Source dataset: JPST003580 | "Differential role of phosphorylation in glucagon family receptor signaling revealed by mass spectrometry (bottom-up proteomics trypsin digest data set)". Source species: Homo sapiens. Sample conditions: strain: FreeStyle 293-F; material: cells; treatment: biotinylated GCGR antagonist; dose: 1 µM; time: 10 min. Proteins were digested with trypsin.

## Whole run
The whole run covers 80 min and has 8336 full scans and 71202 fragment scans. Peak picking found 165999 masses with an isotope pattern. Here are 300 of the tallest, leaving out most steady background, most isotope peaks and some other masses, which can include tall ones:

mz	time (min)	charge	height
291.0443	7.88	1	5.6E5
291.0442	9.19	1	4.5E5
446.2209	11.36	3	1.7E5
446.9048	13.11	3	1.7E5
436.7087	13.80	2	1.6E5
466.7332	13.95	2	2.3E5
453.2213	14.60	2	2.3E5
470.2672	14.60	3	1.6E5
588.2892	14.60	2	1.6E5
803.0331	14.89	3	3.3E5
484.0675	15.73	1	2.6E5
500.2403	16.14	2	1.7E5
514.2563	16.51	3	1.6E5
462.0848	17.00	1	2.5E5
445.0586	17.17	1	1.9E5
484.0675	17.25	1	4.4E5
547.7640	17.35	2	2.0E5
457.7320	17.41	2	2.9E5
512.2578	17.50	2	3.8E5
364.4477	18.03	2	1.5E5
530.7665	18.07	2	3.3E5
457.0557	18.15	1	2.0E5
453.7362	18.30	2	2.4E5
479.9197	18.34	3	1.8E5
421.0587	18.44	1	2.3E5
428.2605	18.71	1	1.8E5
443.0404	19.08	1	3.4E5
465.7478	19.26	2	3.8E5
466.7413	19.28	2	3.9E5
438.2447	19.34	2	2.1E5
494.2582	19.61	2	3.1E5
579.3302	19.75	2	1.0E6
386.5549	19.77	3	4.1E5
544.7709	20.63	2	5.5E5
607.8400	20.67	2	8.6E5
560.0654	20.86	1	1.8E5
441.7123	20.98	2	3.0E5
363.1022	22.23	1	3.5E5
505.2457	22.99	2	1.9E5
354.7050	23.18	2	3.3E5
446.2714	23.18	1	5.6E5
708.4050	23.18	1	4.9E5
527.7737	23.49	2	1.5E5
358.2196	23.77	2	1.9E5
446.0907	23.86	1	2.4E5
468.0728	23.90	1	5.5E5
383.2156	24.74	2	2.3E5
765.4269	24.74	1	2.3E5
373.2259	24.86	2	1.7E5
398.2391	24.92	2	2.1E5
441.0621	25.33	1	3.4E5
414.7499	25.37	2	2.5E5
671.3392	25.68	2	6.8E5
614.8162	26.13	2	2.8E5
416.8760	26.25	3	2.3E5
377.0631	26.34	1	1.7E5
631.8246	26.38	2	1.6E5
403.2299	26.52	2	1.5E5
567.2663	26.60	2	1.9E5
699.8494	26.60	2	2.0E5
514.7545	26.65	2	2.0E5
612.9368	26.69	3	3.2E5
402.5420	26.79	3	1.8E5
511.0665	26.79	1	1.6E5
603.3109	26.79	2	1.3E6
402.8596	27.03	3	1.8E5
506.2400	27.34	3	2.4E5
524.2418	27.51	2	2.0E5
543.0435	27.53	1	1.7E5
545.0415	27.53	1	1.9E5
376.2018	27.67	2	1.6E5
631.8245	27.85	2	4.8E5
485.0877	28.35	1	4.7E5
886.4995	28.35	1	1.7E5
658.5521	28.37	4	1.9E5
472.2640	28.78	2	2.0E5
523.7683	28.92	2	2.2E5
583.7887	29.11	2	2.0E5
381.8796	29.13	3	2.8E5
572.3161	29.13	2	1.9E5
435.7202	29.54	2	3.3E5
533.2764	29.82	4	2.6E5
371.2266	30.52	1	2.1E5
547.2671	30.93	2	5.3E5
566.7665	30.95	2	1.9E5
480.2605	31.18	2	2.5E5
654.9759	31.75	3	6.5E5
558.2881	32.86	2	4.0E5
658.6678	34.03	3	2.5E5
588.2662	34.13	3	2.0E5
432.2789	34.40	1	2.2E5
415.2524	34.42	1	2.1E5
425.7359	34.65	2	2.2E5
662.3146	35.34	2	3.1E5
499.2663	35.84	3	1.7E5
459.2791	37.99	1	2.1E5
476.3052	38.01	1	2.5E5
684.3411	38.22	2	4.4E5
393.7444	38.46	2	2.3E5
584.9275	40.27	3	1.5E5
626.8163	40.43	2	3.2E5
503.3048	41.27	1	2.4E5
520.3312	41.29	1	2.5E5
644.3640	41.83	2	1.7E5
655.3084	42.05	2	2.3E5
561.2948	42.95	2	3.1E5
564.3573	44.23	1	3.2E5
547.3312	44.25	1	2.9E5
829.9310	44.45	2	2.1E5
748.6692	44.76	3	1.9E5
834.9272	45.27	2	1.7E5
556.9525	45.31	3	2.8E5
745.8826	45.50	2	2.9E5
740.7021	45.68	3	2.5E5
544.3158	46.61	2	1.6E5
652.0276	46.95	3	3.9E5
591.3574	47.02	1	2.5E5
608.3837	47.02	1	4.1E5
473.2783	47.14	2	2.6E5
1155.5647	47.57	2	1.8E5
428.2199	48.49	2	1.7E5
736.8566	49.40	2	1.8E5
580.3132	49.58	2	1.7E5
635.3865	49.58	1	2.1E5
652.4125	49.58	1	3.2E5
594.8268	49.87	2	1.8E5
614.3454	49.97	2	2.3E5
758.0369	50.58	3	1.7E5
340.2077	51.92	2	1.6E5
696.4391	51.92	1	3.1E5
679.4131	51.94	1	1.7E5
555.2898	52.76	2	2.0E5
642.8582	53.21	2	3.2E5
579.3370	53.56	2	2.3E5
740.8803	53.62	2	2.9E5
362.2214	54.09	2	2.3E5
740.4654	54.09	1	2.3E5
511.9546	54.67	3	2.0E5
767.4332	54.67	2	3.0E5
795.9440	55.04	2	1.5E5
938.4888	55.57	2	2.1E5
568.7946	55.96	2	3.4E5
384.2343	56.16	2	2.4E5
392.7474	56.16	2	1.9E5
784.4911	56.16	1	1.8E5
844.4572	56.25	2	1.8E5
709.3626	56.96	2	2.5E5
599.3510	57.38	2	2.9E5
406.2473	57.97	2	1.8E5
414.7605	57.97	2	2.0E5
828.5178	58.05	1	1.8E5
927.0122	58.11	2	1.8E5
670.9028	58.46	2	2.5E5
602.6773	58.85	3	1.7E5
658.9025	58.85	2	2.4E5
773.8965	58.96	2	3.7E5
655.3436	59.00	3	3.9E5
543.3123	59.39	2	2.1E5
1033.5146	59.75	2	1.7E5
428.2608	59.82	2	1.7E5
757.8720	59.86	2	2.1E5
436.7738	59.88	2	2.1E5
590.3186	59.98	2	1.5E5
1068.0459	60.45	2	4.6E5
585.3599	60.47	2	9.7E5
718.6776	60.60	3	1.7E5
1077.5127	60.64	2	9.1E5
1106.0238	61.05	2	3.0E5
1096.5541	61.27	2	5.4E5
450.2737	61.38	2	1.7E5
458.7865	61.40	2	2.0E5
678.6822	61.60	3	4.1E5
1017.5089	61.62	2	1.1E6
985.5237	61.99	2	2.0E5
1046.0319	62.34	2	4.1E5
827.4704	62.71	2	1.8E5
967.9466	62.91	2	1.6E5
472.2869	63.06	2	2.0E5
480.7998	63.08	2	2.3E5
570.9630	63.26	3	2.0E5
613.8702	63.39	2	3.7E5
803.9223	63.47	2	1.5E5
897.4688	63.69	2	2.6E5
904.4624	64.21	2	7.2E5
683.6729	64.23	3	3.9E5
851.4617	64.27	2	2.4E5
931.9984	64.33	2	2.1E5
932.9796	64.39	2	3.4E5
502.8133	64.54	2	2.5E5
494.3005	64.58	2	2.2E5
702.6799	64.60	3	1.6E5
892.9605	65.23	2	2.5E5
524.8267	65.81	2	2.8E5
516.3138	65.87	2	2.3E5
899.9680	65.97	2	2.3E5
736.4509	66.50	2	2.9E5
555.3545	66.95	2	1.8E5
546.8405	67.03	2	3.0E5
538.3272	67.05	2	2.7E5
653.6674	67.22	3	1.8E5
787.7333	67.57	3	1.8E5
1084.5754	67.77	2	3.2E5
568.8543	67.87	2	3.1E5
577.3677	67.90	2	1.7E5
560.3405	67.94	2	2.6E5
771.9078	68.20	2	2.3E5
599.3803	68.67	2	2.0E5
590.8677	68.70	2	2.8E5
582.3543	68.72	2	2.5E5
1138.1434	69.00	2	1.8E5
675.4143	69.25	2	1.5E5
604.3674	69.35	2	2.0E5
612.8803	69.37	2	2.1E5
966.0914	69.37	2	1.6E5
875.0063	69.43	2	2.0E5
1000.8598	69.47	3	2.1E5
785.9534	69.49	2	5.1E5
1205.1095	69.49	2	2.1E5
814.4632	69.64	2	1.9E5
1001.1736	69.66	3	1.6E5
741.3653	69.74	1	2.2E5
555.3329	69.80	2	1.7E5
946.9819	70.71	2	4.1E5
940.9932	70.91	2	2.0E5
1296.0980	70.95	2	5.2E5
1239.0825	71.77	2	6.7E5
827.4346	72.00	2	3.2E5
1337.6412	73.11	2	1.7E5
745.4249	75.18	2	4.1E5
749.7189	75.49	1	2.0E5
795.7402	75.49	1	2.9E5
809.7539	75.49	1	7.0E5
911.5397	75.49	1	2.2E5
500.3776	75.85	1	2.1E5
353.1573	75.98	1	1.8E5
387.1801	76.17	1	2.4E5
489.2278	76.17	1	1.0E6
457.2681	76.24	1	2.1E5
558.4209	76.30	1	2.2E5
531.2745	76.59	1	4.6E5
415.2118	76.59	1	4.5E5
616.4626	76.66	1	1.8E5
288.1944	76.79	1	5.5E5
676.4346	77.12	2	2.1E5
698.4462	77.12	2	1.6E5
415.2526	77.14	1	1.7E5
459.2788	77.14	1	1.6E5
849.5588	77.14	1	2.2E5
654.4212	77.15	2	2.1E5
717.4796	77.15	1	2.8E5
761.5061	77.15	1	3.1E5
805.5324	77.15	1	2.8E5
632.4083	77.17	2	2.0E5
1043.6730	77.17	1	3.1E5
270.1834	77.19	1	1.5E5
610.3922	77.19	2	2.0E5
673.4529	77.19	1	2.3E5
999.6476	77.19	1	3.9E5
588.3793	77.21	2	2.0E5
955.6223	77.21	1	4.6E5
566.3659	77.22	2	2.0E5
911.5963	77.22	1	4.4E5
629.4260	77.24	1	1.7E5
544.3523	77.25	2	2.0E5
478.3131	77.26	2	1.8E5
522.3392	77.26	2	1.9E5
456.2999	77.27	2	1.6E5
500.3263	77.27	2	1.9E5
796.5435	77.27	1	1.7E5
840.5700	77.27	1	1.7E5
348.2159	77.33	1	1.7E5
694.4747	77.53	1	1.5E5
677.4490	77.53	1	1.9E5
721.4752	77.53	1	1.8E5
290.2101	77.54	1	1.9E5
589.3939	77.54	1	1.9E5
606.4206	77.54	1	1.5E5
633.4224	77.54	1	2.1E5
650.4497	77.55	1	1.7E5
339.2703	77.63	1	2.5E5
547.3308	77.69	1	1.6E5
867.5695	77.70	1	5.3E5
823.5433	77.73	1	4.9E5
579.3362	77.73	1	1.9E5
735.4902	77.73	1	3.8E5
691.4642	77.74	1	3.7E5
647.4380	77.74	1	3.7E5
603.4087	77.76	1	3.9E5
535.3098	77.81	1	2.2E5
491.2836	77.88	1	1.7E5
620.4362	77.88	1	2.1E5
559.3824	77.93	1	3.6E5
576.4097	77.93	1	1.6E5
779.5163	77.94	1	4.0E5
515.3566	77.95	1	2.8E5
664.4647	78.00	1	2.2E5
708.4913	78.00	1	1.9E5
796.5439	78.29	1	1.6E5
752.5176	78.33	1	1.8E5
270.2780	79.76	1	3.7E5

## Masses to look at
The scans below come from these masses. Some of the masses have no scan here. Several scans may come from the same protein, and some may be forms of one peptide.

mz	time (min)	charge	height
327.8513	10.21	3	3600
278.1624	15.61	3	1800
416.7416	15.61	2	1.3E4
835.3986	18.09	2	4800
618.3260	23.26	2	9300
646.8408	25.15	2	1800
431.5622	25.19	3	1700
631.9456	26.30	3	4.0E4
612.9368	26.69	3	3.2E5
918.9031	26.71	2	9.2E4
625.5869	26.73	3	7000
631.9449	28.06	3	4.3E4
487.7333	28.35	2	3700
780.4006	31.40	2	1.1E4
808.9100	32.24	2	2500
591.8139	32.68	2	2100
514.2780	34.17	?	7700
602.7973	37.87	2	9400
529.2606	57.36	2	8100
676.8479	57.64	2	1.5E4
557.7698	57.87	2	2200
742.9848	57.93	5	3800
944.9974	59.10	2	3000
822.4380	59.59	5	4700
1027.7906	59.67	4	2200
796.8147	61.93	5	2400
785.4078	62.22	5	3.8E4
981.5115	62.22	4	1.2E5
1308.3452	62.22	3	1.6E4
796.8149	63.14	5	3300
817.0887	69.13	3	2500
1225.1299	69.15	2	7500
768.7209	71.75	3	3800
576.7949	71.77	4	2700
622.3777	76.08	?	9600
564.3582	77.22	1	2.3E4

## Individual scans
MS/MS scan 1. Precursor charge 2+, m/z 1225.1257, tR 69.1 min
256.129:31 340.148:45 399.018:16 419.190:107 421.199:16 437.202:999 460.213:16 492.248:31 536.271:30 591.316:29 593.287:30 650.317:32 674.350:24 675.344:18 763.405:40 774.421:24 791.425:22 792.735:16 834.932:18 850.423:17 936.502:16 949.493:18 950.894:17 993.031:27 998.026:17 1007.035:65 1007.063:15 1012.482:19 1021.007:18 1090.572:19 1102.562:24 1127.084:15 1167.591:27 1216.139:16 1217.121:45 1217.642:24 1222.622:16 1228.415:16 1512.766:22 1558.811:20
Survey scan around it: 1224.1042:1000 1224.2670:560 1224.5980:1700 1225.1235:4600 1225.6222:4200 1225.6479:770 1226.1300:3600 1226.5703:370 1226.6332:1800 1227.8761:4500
Fragment ions: internal-PGT 256.129, y3 340.148, y4-H2O 419.190, y4 437.202, b4 492.248, y5 536.271, b5 591.316, y6 593.287, y7 650.317, b6-H2O 674.350, b6-NH3 675.344, y8 763.405, b7 791.425, b15-H2O(2+) 834.932, b19-H2O(2+) 998.026, b19(2+) 1007.035, y11 1090.572, precursor-H2O(2+) 1216.139, b11 1222.622, b14 1558.811
Peptide call: NYTLVTVFGNLHQAQLGGVPGTY
Confidence in the match: confident, 99%
Also possible: -
From: Nuclear pore complex protein Nup93 (NUP93, Q8N1F7)

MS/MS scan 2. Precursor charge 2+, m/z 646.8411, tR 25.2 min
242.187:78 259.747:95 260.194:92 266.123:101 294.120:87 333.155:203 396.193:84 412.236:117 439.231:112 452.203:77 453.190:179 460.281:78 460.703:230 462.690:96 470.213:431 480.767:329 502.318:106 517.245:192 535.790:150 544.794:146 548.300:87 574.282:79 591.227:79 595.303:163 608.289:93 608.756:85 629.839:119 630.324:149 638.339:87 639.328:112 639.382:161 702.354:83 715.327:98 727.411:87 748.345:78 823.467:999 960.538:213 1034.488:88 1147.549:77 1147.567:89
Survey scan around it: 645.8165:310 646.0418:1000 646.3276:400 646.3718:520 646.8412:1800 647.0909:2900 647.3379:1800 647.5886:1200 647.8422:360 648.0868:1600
Fragment ions: y2-H2O 242.187, y2 260.194, internal-QH 266.123, b2 333.155, y7(2+) 412.236, b3-H2O 452.203, b3-NH3 453.190, b7(2+) 460.703, b3 470.213, y8(2+) 480.767, y4 502.318, b8(2+) 517.245, y9-H2O(2+) 535.790, y9(2+) 544.794, y5 639.382, y7 823.467
Peptide call: [+57.0215]-FQHPSHELLK
Confidence in the match: fairly confident, 85%
Also possible: none of these [doubtful, 15%]
From: La-related protein 1 (LARP1, Q6PKG0) (or a close relative)

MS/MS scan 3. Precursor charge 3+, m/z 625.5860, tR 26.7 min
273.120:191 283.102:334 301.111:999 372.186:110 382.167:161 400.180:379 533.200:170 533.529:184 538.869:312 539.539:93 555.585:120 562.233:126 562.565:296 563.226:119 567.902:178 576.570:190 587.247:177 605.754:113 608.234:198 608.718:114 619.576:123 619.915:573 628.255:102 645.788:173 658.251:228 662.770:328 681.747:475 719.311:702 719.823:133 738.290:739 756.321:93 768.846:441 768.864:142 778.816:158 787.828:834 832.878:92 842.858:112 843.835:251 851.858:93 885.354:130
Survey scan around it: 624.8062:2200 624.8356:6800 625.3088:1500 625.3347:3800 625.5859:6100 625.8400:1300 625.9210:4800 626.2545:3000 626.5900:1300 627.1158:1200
Fragment ions: a3 273.120, b3-H2O 283.102, b3 301.111, a4 372.186, b4-H2O 382.167, b4 400.180, y15(3+) 587.247, precursor-H2O(3+) 619.576, precursor-NH3(3+) 619.915, y5 628.255, y11(2+) 681.747, y12(2+) 738.290, y13-H2O(2+) 778.816, y13(2+) 787.828, y14-H2O(2+) 842.858, y14(2+) 851.858
Peptide call: DGQVINETSQHHDDLE + a calcium ion in place of two protons (+37.947 Da) (site open)
Confidence in the match: tentative, 40%
Also possible: none of these [tentative, 60%]
From: Vimentin (VIM, P08670), if the peptide is right

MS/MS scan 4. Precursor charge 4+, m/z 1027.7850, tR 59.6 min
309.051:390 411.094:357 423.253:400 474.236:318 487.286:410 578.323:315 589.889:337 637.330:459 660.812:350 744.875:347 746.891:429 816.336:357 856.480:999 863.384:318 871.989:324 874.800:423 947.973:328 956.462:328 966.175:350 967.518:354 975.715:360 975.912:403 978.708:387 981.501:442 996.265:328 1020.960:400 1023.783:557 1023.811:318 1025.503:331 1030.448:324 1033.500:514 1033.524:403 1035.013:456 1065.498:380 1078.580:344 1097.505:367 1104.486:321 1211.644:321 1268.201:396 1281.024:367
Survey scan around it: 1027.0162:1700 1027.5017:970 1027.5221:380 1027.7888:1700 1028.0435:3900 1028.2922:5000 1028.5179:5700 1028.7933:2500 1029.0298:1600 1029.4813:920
Fragment ions: no ion series assigned
Peptide call: unassigned

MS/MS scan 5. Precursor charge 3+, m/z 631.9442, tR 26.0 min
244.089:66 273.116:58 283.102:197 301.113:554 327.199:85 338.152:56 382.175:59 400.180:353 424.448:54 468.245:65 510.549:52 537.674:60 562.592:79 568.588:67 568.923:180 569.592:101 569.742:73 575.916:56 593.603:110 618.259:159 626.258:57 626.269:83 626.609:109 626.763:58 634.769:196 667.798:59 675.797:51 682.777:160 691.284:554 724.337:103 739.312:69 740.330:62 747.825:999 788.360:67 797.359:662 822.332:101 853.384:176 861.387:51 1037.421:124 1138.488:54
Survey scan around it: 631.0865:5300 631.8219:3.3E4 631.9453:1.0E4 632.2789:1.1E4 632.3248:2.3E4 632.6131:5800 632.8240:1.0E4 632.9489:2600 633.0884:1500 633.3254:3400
Fragment ions: a3 273.116, b3-H2O 283.102, b3 301.113, internal-VIN 327.199, b4-H2O 382.175, b4 400.180, y9(2+) 569.742, y15(3+) 593.603, precursor-NH3(3+) 626.269, precursor-NH3(3+) 13C 626.609, y11-NH3(2+) 682.777, y11(2+) 691.284, b7-NH3 739.312, y12(2+) 747.825, y13-H2O(2+) 788.360, y13(2+) 797.359, y6 822.332, y14(2+) 861.387, y8 1037.421, y9 1138.488
Peptide call: DGQVINETSQH[+57.0215]HDDLE
Confidence in the match: doubtful, 15%
Also possible: DGQVINETSQHH[+57.0215]DDLE [doubtful, 15%]; none of these [leaning, 70%]
From: Vimentin (VIM, P08670), if the peptide is right

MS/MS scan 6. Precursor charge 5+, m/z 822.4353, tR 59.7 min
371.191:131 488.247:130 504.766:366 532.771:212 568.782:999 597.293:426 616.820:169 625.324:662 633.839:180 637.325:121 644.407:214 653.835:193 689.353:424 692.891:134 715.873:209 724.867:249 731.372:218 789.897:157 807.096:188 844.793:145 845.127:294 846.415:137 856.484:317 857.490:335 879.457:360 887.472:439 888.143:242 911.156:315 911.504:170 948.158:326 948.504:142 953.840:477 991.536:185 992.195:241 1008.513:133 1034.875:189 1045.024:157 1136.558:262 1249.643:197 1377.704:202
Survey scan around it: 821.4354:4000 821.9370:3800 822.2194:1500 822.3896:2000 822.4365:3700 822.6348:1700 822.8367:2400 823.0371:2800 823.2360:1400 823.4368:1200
Fragment ions: internal-EIQ 371.191, b9(2+) 568.782, b10-NH3(2+) 616.820, b10(2+) 625.324, b5 637.325, y6 644.407, b11(2+) 689.353, y13(2+) 692.891, b12-H2O(2+) 715.873, b12(2+) 724.867, y21(3+) 807.096, y22(3+) 844.793, y22(3+) 13C 845.127, y8 856.484, y8 13C 857.490, b7 879.457, y23(3+) 887.472, y24(3+) 911.156, y17-H2O(2+) 911.504, y25(3+) 953.840, y26(3+) 991.536, b9 1136.558, b10 1249.643, b11 1377.704
Peptide call: KLHEEEIQELQAQIQEQH[+57.0215]VQIDVDVSKPDLTAALR
Confidence in the match: doubtful, 25%
Also possible: KLHEEEIQELQAQIQEQHVQID[+57.0215]VDVSKPDLTAALR [doubtful, 5%]; KLHEEEIQELQAQIQE[+57.0215]QHVQIDVDVSKPDLTAALR [doubtful, 5%]; none of these [leaning, 65%]
From: Vimentin (VIM, P08670), if the peptide is right

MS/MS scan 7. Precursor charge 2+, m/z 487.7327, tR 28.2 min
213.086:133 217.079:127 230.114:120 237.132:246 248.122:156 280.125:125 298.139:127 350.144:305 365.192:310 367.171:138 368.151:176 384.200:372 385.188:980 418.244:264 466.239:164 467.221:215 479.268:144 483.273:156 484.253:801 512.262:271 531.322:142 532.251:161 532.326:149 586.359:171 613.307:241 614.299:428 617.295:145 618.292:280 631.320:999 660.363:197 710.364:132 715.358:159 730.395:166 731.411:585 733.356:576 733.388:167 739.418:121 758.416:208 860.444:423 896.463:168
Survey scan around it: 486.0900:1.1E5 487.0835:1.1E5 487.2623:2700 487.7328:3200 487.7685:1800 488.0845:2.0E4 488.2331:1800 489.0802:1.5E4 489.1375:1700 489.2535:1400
Fragment ions: a2 217.079, y2-H2O 230.114, y2 248.122, internal-VHQ 365.192, y3-H2O 367.171, y3-NH3 368.151, y3 385.188, y4-H2O 466.239, y4-NH3 467.221, internal-VFVH 483.273, y4 484.253, internal-FVHQ 512.262, y5-H2O 613.307, y5-NH3 614.299, y5 631.320, y6 730.395
Peptide call: EDVFVHQT
Confidence in the match: confident, 99%
Also possible: -
From: Y-box-binding protein 3 (YBX3, P16989) (or a close relative)

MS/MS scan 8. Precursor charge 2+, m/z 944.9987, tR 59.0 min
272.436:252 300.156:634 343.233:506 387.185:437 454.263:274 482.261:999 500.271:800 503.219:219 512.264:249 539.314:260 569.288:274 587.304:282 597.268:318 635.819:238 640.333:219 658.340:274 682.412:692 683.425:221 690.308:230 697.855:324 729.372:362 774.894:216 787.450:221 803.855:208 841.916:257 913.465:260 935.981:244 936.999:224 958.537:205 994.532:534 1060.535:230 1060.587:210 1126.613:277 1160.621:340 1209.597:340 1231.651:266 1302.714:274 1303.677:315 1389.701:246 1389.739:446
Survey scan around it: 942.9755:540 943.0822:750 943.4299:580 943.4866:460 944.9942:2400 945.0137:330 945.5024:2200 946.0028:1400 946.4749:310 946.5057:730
Fragment ions: b2 300.156, y3 343.233, b3 387.185, y4-H2O 454.263, b4-H2O 482.261, b4 500.271, b5-H2O 569.288, b5 587.304, b6-H2O 640.333, b6 658.340, y6 682.412, b7 729.372, b9-H2O 913.465, b10-H2O 1060.535, y10 1160.621, y11 1231.651
Peptide call: [+57.0215]-LESLSAATTFEPLEPVK
Confidence in the match: leaning, 75%
Also possible: none of these [doubtful, 25%]
From: Nuclear pore complex protein Nup93 (NUP93, Q8N1F7), if the peptide is right

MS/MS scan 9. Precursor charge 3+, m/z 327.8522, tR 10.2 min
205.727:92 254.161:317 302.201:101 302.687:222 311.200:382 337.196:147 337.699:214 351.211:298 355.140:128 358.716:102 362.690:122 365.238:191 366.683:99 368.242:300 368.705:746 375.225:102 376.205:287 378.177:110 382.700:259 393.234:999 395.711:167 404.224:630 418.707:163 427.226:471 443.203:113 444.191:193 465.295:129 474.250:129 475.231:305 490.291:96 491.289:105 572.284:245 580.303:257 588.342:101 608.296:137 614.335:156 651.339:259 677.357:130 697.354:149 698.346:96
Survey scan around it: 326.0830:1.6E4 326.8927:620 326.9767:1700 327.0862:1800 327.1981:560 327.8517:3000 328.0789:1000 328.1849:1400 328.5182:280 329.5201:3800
Fragment ions: b2 254.161, b5(2+) 302.687, internal-PRP 351.211, internal-PPC[+57.0215] 355.140, y3 378.177, b6(2+) 382.700, b3-NH3 393.234, y4 475.231, b4-NH3 490.291, y5 572.284, internal-PRPPC[+57.0215] 608.296
Peptide call: RPRPPC[+57.0215]AK
Confidence in the match: confident, 98%
Also possible: -
From: La-related protein 1 (LARP1, Q6PKG0)

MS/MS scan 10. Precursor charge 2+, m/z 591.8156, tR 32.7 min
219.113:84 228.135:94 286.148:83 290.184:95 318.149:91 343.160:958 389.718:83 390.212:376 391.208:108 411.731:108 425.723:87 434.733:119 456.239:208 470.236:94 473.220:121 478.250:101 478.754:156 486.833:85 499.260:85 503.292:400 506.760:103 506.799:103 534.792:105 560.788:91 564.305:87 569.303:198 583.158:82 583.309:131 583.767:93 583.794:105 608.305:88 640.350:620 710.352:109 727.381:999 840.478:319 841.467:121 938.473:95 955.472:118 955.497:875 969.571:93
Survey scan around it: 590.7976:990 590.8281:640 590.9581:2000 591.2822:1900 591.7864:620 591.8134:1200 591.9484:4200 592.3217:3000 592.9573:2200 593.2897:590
Fragment ions: b2 228.135, y2-NH3 286.148, b3 343.160, y3 390.212, y7-H2O(2+) 411.731, b4 456.239, y8(2+) 478.250, y4 503.292, y9(2+) 534.792, precursor-NH3(2+) 583.309, y5 640.350, y6-NH3 710.352, y6 727.381, y7 840.478, y8-NH3 938.473, y8 955.497
Peptide call: [+57.0215]-GLDISHISQR
Confidence in the match: fairly confident, 85%
Also possible: none of these [doubtful, 15%]
From: Nuclear pore complex protein Nup93 (NUP93, Q8N1F7)

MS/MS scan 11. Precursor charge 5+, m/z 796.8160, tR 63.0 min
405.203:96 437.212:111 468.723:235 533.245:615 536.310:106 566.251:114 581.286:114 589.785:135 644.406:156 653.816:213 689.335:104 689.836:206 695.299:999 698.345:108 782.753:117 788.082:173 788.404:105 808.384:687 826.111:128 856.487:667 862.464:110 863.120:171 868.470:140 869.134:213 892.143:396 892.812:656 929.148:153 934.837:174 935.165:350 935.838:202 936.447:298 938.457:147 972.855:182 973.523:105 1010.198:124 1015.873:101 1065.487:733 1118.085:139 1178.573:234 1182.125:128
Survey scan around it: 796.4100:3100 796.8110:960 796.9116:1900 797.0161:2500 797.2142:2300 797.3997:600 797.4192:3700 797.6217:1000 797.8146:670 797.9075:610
Fragment ions: b3 437.212, b7(2+) 468.723, b8(2+) 533.245, y10(2+) 536.310, b4 566.251, b9(2+) 589.785, y6 644.406, b10(2+) 653.816, b11(2+) 689.335, b5 695.299, y21(3+) 788.082, b6 808.384, y8 856.487, y16-NH3(2+) 862.464, y23(3+) 868.470, y24(3+) 892.143, y25(3+) 934.837, y25(3+) 13C 935.165, b7 936.447, b15(2+) 938.457, b8 1065.487, b9 1178.573
Peptide call: [+57.0215]-LHEEEIQELQAQIQEQHVQIDVDVSKPDLTAALR
Confidence in the match: doubtful, 25%
Also possible: LH[+57.0215]EEEIQELQAQIQEQHVQIDVDVSKPDLTAALR [doubtful, 10%]; none of these [leaning, 65%]
From: Vimentin (VIM, P08670), if the peptide is right

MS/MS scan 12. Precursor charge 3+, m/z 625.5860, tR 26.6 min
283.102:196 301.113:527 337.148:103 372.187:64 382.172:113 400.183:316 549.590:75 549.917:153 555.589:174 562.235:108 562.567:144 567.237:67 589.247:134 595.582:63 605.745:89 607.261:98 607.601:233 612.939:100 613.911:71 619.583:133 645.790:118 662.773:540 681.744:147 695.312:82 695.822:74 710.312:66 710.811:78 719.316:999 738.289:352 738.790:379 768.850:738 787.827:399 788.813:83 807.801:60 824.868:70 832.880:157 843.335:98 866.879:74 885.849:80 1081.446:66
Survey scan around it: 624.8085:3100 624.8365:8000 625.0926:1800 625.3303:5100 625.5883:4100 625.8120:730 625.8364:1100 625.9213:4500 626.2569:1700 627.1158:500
Fragment ions: y14(3+) 555.589, precursor-H2O(3+) 619.583, y11(2+) 662.773, y12-H2O(2+) 710.312, y12-H2O(2+) 13C 710.811, y12(2+) 719.316, y13(2+) 768.850, b14(2+) 807.801, y14(2+) 832.880, y9 1081.446
Peptide call: DGQVINETSQHHDDLE plus a calcium ion in place of two protons (+37.947 Da), site not determined
Confidence in the match: tentative, 40%
Also possible: none of these [tentative, 60%]
From: Vimentin (VIM, P08670), if the peptide is right

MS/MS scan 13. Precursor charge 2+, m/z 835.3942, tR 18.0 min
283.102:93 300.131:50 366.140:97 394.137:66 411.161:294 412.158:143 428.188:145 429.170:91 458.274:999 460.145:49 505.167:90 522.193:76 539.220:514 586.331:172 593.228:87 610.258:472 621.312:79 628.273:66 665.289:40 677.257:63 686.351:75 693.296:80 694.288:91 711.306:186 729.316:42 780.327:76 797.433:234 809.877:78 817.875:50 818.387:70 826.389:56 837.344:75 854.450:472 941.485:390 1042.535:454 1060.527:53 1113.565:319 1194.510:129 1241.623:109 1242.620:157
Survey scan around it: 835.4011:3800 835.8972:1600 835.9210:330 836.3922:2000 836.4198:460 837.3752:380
Fragment ions: b2-H2O 283.102, b3-H2O 411.161, b3 429.170, y4 458.274, b4-H2O 539.220, y5 586.331, b5-H2O 610.258, y12(2+) 621.312, b5 628.273, b6-H2O 711.306, b6 729.316, y7 797.433, precursor-H2O(2+) 826.389, y8 854.450, y9 941.485, y10 1042.535, y11 1113.565, b11-H2O 1194.510, y12 1241.623, y12 13C 1242.620
Peptide call: [+57.0215]-ENQQATSGPNQPSVR
Confidence in the match: doubtful, 35%
Also possible: E[+57.0215]NQQATSGPNQPSVR [doubtful, 20%]; none of these [tentative, 45%]
From: Y-box-binding protein 3 (YBX3, P16989), if the peptide is right

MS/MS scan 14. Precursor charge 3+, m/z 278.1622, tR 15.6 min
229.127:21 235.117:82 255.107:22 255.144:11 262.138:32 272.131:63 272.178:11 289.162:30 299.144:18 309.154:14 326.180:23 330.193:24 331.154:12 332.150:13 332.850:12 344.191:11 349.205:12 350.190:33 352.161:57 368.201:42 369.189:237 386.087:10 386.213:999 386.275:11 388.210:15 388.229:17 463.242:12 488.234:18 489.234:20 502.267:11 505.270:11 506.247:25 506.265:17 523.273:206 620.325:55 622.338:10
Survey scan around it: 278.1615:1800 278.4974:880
Fragment ions: internal-PH 235.117, y4(2+) 262.138, y2-NH3 272.131, y2 289.162, y3-H2O 368.201, y3-NH3 369.189, y3 386.213, y4-NH3 506.247, y4 523.273, y5 620.325
Peptide call: VLPHPNR
Confidence in the match: confident, 98%
Also possible: -
From: Y-box-binding protein 3 (YBX3, P16989)

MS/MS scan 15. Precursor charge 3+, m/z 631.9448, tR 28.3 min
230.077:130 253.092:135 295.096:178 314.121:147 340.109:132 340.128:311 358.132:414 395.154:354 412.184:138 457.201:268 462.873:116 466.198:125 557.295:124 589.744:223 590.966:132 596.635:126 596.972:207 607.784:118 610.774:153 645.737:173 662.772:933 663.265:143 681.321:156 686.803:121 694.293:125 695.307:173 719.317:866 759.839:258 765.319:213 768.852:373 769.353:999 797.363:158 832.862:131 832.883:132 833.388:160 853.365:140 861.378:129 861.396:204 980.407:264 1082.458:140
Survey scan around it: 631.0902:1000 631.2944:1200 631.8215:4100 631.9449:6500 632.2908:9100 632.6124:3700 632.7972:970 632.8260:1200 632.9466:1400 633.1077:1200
Fragment ions: b2 230.077, internal-HD 253.092, b3-H2O 340.128, b3 358.132, b4 457.201, y11(2+) 662.772, y12(2+) 719.317, b13(2+) 759.839, y6 765.319, y13(2+) 768.852, y14(2+) 832.883, y14(2+) 13C 833.388, y15(2+) 861.396, y8 980.407
Peptide call: [+57.0215]-DGQVINETSQHHDDLE
Confidence in the match: leaning, 75%
Also possible: D[+57.0215]GQVINETSQHHDDLE [doubtful, 15%]; none of these [doubtful, 10%]
From: Vimentin (VIM, P08670)

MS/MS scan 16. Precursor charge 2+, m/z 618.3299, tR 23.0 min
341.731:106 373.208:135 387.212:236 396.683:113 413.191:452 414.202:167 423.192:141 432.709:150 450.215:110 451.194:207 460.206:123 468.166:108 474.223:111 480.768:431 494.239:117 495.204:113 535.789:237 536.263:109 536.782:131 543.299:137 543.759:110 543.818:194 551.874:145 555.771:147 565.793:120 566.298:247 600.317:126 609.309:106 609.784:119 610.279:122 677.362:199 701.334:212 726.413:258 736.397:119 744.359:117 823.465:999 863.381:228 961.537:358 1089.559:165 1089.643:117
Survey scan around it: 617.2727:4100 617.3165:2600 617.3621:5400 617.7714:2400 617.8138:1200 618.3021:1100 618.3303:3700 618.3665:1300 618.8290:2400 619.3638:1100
Compared with scan 2, the neutral mass is about 57.02 Da lighter. Shared peaks include scan 2's y7 and y8(2+). Moved by the same mass: that scan's b3 to 413.191.
Fragment ions: b3 413.191, b7-H2O(2+) 423.192, internal-PSHE 451.194, y8(2+) 480.768, y9-H2O(2+) 535.789, b9-H2O(2+) 536.263, internal-PSHELL 677.362, y6 726.413, y7 823.465, b7 863.381, b9 1089.559
Peptide call: FQHPSHELLK
Confidence in the match: confident, 99%
Also possible: -
From: La-related protein 1 (LARP1, Q6PKG0) (or a close relative)

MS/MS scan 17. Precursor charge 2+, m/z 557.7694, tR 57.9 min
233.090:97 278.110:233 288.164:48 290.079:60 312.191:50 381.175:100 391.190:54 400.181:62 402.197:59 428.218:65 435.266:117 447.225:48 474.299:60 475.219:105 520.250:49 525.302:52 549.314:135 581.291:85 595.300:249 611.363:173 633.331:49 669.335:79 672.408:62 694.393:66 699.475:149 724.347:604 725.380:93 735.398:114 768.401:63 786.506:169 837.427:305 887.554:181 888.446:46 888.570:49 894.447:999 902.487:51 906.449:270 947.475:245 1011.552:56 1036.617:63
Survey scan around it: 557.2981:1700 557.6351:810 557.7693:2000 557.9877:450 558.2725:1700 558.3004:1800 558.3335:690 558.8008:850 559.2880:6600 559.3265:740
Fragment ions: b2 278.110, internal-EC[+57.0215] 290.079, b3 391.190, y3 435.266, b4 520.250, y4 595.300, y5 724.347, y6 837.427, y7 894.447
Peptide call: [+57.0215]-YGLEC[+57.0215]LFR
Confidence in the match: fairly confident, 85%
Also possible: none of these [doubtful, 15%]
From: La-related protein 1 (LARP1, Q6PKG0) (or a close relative)

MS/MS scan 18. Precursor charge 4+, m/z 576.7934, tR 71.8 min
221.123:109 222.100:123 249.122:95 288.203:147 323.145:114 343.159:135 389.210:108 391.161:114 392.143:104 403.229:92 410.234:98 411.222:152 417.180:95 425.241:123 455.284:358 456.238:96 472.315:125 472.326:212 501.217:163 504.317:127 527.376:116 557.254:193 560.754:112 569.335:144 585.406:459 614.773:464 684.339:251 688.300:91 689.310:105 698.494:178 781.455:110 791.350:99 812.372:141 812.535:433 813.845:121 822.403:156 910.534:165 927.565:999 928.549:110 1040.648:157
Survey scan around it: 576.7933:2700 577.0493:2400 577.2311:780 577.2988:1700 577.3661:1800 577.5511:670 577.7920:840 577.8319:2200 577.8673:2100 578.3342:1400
Fragment ions: internal-FDE 392.143, y3 403.229, b4 455.284, y9(2+) 557.254, y10(2+) 614.773, y6 684.339, y11(2+) 688.300
Peptide call: LLLDLITFFDEYHSGHIDR
Confidence in the match: fairly confident, 90%
Also possible: -
From: Nuclear pore complex protein Nup93 (NUP93, Q8N1F7)

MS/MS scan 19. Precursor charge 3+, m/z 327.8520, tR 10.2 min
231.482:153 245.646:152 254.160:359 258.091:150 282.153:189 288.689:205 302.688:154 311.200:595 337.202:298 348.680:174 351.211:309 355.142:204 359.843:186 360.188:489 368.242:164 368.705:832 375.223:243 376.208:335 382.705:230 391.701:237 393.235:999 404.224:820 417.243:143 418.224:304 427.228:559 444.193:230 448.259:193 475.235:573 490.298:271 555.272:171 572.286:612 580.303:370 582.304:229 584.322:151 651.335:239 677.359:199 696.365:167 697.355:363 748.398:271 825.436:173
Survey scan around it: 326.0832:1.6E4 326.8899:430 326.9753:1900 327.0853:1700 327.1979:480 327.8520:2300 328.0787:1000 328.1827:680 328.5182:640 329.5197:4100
Same precursor as scan 9 and at about the same time. The peaks in common include that scan's b2, b5(2+), b6(2+), y4 and y5.
Fragment ions: b4-NH3(2+) 245.646, b2 254.160, b5(2+) 302.688, internal-PPC[+57.0215] 355.142, b6(2+) 382.705, b3-NH3 393.235, b7(2+) 418.224, y4 475.235, b4-NH3 490.298, y5 572.286, y7 825.436
Peptide call: RPRPPC[+57.0215]AK
Confidence in the match: confident, 99%
Also possible: -
From: La-related protein 1 (LARP1, Q6PKG0)

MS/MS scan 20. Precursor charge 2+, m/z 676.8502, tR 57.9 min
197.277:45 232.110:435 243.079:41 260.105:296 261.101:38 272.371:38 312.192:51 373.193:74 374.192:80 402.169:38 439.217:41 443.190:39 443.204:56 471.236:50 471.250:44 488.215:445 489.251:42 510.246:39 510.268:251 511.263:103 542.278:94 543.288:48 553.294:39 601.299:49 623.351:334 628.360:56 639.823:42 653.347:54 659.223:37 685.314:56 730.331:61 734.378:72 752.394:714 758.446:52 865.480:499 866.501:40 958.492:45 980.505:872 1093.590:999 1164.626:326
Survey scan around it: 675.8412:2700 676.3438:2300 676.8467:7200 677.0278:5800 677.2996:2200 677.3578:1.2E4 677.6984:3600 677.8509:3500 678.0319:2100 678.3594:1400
Fragment ions: a2 232.110, b2 260.105, b3 373.193, b4 488.215, y4 510.268, b5 601.299, y5 623.351, b6 730.331, y6-H2O 734.378, y6 752.394, y7 865.480, y8 980.505, y9 1093.590, y10 1164.626
Peptide call: [+57.0215]-MALDIEIATYR
Confidence in the match: leaning, 80%
Also possible: M[+57.0215]ALDIEIATYR [doubtful, 10%]
From: Vimentin (VIM, P08670) (or a close relative)

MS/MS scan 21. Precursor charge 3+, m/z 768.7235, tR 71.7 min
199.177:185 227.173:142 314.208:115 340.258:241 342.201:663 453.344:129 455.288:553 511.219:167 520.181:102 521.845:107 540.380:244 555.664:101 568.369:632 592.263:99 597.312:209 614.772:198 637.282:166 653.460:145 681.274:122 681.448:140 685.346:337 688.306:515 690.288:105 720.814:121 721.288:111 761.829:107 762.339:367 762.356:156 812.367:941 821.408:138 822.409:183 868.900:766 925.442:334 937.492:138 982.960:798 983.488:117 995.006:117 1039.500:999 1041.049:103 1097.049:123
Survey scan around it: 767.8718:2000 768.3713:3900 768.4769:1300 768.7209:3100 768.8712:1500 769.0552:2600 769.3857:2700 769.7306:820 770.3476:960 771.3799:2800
The same neutral mass as scan 18, in a different charge state and at about the same time. Recurring here: that scan's b4, y10(2+) and y11(2+).
Fragment ions: a2 199.177, b2 227.173, b3 340.258, internal-LLD 342.201, b4 455.288, internal-TFFD 511.219, b5 568.369, y5 597.312, y10(2+) 614.772, a6 653.460, b6 681.448, y11(2+) 688.306, y12(2+) 761.829, y13(2+) 812.367, y7 821.408, y14(2+) 868.900, y15(2+) 925.442, y16(2+) 982.960, y17(2+) 1039.500
Peptide call: LLLDLITFFDEYHSGHIDR
Confidence in the match: confident, 99%
Also possible: -
From: Nuclear pore complex protein Nup93 (NUP93, Q8N1F7)

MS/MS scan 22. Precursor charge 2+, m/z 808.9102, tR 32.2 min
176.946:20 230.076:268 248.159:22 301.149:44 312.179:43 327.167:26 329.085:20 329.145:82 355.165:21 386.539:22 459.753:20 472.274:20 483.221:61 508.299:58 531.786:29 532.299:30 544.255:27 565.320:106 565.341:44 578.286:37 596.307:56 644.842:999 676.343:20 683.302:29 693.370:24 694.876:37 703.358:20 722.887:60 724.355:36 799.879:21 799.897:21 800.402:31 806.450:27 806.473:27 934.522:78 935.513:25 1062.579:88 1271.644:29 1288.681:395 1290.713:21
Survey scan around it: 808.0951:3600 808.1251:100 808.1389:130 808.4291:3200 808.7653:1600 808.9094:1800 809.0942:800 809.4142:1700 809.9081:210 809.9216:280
Fragment ions: b2 230.076, a3 301.149, y2 312.179, b3 329.145, internal-PEGAQ 483.221, y4 508.299, y10(2+) 531.786, y5 565.320, y11(2+) 596.307, y12(2+) 644.842, y6-NH3 676.343, b7 683.302, y6 693.370, y14(2+) 722.887, precursor-H2O(2+) 799.897, precursor-NH3(2+) 800.402, y7 806.473, y8 934.522, y10 1062.579, y12-NH3 1271.644, y12 1288.681
Peptide call: [+57.0215]-DGVPEGAQLQGPVHR
Confidence in the match: fairly confident, 85%
Also possible: none of these [doubtful, 15%]
From: Y-box-binding protein 3 (YBX3, P16989)

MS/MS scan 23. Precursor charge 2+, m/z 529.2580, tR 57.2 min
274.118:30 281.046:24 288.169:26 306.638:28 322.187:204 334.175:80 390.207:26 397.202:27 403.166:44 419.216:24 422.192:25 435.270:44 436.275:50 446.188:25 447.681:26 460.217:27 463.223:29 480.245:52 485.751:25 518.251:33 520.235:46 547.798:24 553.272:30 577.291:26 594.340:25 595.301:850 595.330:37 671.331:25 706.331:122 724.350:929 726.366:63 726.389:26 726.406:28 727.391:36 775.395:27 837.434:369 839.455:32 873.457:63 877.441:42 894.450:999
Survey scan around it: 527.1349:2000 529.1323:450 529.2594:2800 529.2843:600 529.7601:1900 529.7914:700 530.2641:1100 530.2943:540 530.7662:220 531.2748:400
Relative to scan 17, this peptide measures about 57.02 Da lighter. Shared peaks include scan 17's y3, y4, y5, y6 and y7. Shifted by that mass: scan 17's b3 to 334.175, b4 to 463.223.
Fragment ions: y2 322.187, b3 334.175, internal-LEC[+57.0215] 403.166, y6(2+) 419.216, y3 435.270, b4 463.223, y4-H2O 577.291, y4 595.301, y5-H2O 706.331, y5 724.350, y6 837.434, y7 894.450
Peptide call: YGLEC[+57.0215]LFR
Confidence in the match: confident, 99%
Also possible: -
From: La-related protein 1 (LARP1, Q6PKG0) (or a close relative)

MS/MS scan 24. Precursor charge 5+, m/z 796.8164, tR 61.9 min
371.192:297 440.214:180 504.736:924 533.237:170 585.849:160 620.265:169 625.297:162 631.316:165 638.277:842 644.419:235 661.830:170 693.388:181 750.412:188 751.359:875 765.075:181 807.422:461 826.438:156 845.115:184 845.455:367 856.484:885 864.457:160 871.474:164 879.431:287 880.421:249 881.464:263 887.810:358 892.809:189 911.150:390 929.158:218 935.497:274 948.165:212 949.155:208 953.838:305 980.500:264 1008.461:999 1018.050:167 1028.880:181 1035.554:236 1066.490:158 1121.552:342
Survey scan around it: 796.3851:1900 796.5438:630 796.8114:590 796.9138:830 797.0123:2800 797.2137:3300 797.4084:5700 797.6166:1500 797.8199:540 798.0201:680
Fragment ions: internal-EIQ 371.192, b7(2+) 440.214, b8(2+) 504.736, y11(2+) 585.849, b5-H2O 620.265, b10(2+) 625.297, b5 638.277, y6 644.419, y14(2+) 750.412, b6 751.359, y8 856.484, b7 879.431, y24(3+) 911.150, y25(3+) 953.838, b8 1008.461, b9 1121.552
Peptide call: LHEEEIQELQAQIQEQH[+57.0215]VQIDVDVSKPDLTAALR
Confidence in the match: doubtful, 30%
Also possible: LHEEEIQELQAQIQE[+57.0215]QHVQIDVDVSKPDLTAALR [doubtful, 5%]; none of these [leaning, 65%]
From: Vimentin (VIM, P08670), if the peptide is right

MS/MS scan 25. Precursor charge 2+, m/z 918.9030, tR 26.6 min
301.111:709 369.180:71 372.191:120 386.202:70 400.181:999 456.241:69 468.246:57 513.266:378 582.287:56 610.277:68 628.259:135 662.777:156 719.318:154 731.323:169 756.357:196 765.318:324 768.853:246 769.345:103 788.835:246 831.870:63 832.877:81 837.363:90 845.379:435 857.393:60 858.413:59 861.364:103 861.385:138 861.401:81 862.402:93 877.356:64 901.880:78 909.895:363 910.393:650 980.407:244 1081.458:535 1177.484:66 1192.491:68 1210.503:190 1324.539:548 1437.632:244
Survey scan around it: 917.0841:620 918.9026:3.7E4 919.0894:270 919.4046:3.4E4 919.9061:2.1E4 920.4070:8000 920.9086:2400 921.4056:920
Fragment ions: b3 301.111, a4 372.191, b4 400.181, b5 513.266, b6-NH3 610.277, y5 628.259, y11(2+) 662.777, y12(2+) 719.318, b13(2+) 731.323, b7 756.357, y6 765.318, y13(2+) 768.853, b14(2+) 788.835, y14(2+) 832.877, b15(2+) 845.379, b8 857.393, y15(2+) 861.385, precursor-H2O(2+) 909.895, precursor-NH3(2+) 910.393, y8 980.407, y9 1081.458, y10-H2O 1192.491, y10 1210.503, y11 1324.539, y12 1437.632
Peptide call: DGQVINETSQHHDDLE
Confidence in the match: confident, 99%
Also possible: -
From: Vimentin (VIM, P08670)

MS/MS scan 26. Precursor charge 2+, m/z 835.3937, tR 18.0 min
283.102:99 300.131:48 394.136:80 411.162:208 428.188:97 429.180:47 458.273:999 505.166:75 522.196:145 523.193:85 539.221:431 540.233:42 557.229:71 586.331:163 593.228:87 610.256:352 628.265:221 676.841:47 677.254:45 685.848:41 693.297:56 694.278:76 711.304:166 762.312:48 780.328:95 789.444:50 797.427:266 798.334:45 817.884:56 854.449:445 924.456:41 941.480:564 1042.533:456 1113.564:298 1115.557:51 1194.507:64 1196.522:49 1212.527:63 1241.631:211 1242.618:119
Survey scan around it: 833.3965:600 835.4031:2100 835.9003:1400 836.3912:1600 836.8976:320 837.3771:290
Fragment ions: b2-H2O 283.102, b3-H2O 411.162, y4 458.273, b4-H2O 539.221, b4 557.229, y5 586.331, b5-H2O 610.256, b5 628.265, b6-H2O 711.304, y7 797.427, b7-H2O 798.334, y8 854.449, y9-NH3 924.456, y9 941.480, y10 1042.533, y11 1113.564, b11-H2O 1194.507, b11 1212.527, y12 1241.631
Peptide call: [+57.0215]-ENQQATSGPNQPSVR
Confidence in the match: tentative, 40%
Also possible: E[+57.0215]NQQATSGPNQPSVR [doubtful, 20%]; none of these [tentative, 40%]
From: Y-box-binding protein 3 (YBX3, P16989), if the peptide is right

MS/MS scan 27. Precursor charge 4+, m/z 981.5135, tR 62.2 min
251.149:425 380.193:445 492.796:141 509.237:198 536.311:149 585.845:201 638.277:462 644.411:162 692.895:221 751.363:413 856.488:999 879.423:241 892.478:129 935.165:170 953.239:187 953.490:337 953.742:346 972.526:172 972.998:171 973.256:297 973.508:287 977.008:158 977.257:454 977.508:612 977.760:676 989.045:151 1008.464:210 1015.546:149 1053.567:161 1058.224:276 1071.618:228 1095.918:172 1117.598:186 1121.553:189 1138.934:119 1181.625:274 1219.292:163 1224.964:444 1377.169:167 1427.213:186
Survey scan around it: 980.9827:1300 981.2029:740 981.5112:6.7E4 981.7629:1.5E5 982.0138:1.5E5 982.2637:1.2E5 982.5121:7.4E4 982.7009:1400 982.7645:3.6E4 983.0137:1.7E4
Fragment ions: b2 251.149, b3 380.193, y9(2+) 492.796, b4 509.237, y10(2+) 536.311, y11(2+) 585.845, b5 638.277, y6 644.411, y13(2+) 692.895, b6 751.363, y8 856.488, b7 879.423, y33(4+) 953.239, y33(4+) 13C 953.490, y33(4+) 13C2 953.742, y26(3+) 972.526, precursor-H2O(4+) 977.008, precursor-NH3(4+) 977.257, precursor-NH3(4+) 13C 977.508, precursor-NH3(4+) 13C2 977.760, y18(2+) 989.045, b8 1008.464, y27(3+) 1015.546, y28(3+) 1058.224, y10 1071.618, y29(3+) 1095.918, y20(2+) 1117.598, b9 1121.553, y30(3+) 1138.934, y21(2+) 1181.625, y32(3+) 1224.964, b23(2+) 1377.169
Peptide call: LHEEEIQELQAQIQEQHVQIDVDVSKPDLTAALR
Confidence in the match: confident, 99%
Also possible: -
From: Vimentin (VIM, P08670)

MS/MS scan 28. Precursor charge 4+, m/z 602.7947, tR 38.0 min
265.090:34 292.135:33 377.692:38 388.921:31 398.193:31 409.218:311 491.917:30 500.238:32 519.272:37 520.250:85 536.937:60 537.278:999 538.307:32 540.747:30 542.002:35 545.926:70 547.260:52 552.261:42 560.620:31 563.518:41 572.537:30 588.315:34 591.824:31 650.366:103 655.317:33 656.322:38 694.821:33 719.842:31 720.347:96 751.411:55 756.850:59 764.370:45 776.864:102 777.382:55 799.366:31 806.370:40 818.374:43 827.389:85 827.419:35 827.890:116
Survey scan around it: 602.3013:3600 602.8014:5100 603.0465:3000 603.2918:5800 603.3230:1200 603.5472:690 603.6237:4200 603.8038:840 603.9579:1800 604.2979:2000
Fragment ions: y3 409.218, y4-H2O 519.272, y4-NH3 520.250, y4 537.278, y5 650.366, y6 751.411
Peptide call: [+57.0215]-LQEEMLQREEAENTLQSFR
Confidence in the match: doubtful, 30%
Also possible: none of these [leaning, 70%]
From: Vimentin (VIM, P08670), if the peptide is right

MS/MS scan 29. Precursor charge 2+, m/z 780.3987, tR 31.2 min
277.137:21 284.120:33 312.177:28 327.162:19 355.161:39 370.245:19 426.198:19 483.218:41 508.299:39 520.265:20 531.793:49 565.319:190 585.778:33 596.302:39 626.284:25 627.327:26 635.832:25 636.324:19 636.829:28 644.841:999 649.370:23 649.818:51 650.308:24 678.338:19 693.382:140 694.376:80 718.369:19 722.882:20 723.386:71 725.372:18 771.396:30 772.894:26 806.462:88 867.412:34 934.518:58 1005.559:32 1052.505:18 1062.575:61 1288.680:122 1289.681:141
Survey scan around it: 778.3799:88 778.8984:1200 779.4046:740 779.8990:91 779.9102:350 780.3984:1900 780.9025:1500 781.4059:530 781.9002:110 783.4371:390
Compared with scan 22, this peptide measures about 57.02 Da lighter. Recurring here: that scan's y6, y7, y8, y10, y10(2+), y12, y12(2+) and y14(2+). Moved by the same mass: that scan's b7 to 626.284.
Fragment ions: y2 312.177, internal-PEGA 355.161, internal-PEGAQ 483.218, y4 508.299, y10(2+) 531.793, y5 565.319, internal-PEGAQL 596.302, b7 626.284, y12-H2O(2+) 635.832, y12-NH3(2+) 636.324, y12-NH3(2+) 13C 636.829, y12(2+) 644.841, y6 693.382, y13(2+) 694.376, y14(2+) 722.882, precursor-H2O(2+) 771.396, y7 806.462, b9 867.412, y8 934.518, y9 1005.559, b11 1052.505, y10 1062.575, y12 1288.680, y12 13C 1289.681
Peptide call: DGVPEGAQLQGPVHR
Confidence in the match: confident, 99%
Also possible: -
From: Y-box-binding protein 3 (YBX3, P16989)

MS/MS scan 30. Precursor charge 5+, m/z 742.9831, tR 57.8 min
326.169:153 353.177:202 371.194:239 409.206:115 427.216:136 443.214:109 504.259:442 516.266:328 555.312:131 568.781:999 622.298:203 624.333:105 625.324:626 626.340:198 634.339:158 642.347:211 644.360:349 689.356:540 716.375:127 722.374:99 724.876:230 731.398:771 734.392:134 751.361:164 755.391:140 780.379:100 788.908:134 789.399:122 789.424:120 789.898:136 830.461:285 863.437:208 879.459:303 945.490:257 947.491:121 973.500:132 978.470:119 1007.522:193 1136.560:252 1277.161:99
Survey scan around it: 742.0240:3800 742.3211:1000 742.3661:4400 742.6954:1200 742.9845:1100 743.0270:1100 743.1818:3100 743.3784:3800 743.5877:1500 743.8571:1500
Fragment ions: internal-PDL 326.169, internal-EIQ 371.194, internal-IDVD 443.214, b8(2+) 504.259, y5 516.266, b9(2+) 568.781, b10(2+) 625.324, y6 644.360, b11(2+) 689.356, b12(2+) 724.876, y7 731.398, b13-NH3(2+) 780.379, b13(2+) 788.908, y8 830.461, b7 879.459, y9 945.490, y17(2+) 947.491, b8 1007.522, b9 1136.560
Peptide call: KLHEEEIQELQAQIQEQHVQIDVDVSKPDLTA
Confidence in the match: fairly confident, 90%
Also possible: -
From: Vimentin (VIM, P08670)

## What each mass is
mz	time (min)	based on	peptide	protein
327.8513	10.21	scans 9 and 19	RPRPPC[+57.0215]AK	LARP1
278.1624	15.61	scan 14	VLPHPNR	YBX3
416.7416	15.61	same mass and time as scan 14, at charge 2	VLPHPNR	YBX3
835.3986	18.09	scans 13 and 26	[+57.0215]-ENQQATSGPNQPSVR (only a guess)	YBX3, if the peptide is right
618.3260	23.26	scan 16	FQHPSHELLK	LARP1 (or a close relative)
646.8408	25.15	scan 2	[+57.0215]-FQHPSHELLK	LARP1 (or a close relative)
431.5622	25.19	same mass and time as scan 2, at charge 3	[+57.0215]-FQHPSHELLK	LARP1 (or a close relative)
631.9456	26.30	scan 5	DGQVINETSQH[+57.0215]HDDLE (only a guess)	VIM, if the peptide is right
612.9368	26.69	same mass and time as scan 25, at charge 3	DGQVINETSQHHDDLE	VIM
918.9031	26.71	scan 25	DGQVINETSQHHDDLE	VIM
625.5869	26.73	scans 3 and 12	DGQVINETSQHHDDLE with a calcium ion in place of two protons (+37.947 Da); the site is not settled (only a guess)	VIM, if the peptide is right
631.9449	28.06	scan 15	[+57.0215]-DGQVINETSQHHDDLE (site uncertain)	VIM
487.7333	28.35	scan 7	EDVFVHQT	YBX3 (or a close relative)
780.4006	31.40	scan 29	DGVPEGAQLQGPVHR	YBX3
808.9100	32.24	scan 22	[+57.0215]-DGVPEGAQLQGPVHR	YBX3
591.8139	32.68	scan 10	[+57.0215]-GLDISHISQR	NUP93
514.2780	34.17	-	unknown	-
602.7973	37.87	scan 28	[+57.0215]-LQEEMLQREEAENTLQSFR (only a guess)	VIM, if the peptide is right
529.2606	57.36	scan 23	YGLEC[+57.0215]LFR	LARP1 (or a close relative)
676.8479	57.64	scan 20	[+57.0215]-MALDIEIATYR (site uncertain)	VIM (or a close relative)
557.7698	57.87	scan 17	[+57.0215]-YGLEC[+57.0215]LFR	LARP1 (or a close relative)
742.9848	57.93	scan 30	KLHEEEIQELQAQIQEQHVQIDVDVSKPDLTA	VIM
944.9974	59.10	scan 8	[+57.0215]-LESLSAATTFEPLEPVK (uncertain)	NUP93, if the peptide is right
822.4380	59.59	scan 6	KLHEEEIQELQAQIQEQH[+57.0215]VQIDVDVSKPDLTAALR (only a guess)	VIM, if the peptide is right
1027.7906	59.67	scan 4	unknown	-
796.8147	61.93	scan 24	LHEEEIQELQAQIQEQH[+57.0215]VQIDVDVSKPDLTAALR (only a guess)	VIM, if the peptide is right
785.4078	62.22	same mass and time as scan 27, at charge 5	LHEEEIQELQAQIQEQHVQIDVDVSKPDLTAALR	VIM
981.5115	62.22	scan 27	LHEEEIQELQAQIQEQHVQIDVDVSKPDLTAALR	VIM
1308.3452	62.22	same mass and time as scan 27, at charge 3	LHEEEIQELQAQIQEQHVQIDVDVSKPDLTAALR	VIM
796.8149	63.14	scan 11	[+57.0215]-LHEEEIQELQAQIQEQHVQIDVDVSKPDLTAALR (only a guess)	VIM, if the peptide is right
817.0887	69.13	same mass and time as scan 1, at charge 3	NYTLVTVFGNLHQAQLGGVPGTY	NUP93
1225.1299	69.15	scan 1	NYTLVTVFGNLHQAQLGGVPGTY	NUP93
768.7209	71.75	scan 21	LLLDLITFFDEYHSGHIDR	NUP93
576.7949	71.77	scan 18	LLLDLITFFDEYHSGHIDR	NUP93
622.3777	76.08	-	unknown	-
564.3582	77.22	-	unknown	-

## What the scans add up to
- Scans 1, 10, 18 and 21: 3 peptides of Nuclear pore complex protein Nup93 (NUP93, Q8N1F7). These scans cover residues 68-77, 268-290 and 691-709 of its 819 residues. Scan 8 may belong here too.
- Scans 2, 9, 16, 17, 19 and 23: 3 peptides of La-related protein 1 (LARP1, Q6PKG0). These scans cover residues 55-62, 872-881 and 949-956 of its 1096 residues. 2 of the peptides could also come from a close relative.
- Scans 7, 14, 22 and 29: 3 peptides of Y-box-binding protein 3 (YBX3, P16989). These scans cover residues 114-121, 252-258 and 269-283 of its 372 residues. 1 of the peptides could also come from a close relative. Scans 13 and 26 may belong here too.
- Scans 15, 20, 25, 27 and 30: 4 peptides of Vimentin (VIM, P08670). These scans cover residues 236-270, 391-401 and 451-466 of its 466 residues. 1 of the peptides could also come from a close relative. Scans 3, 5, 6, 11, 12, 24 and 28 may belong here too.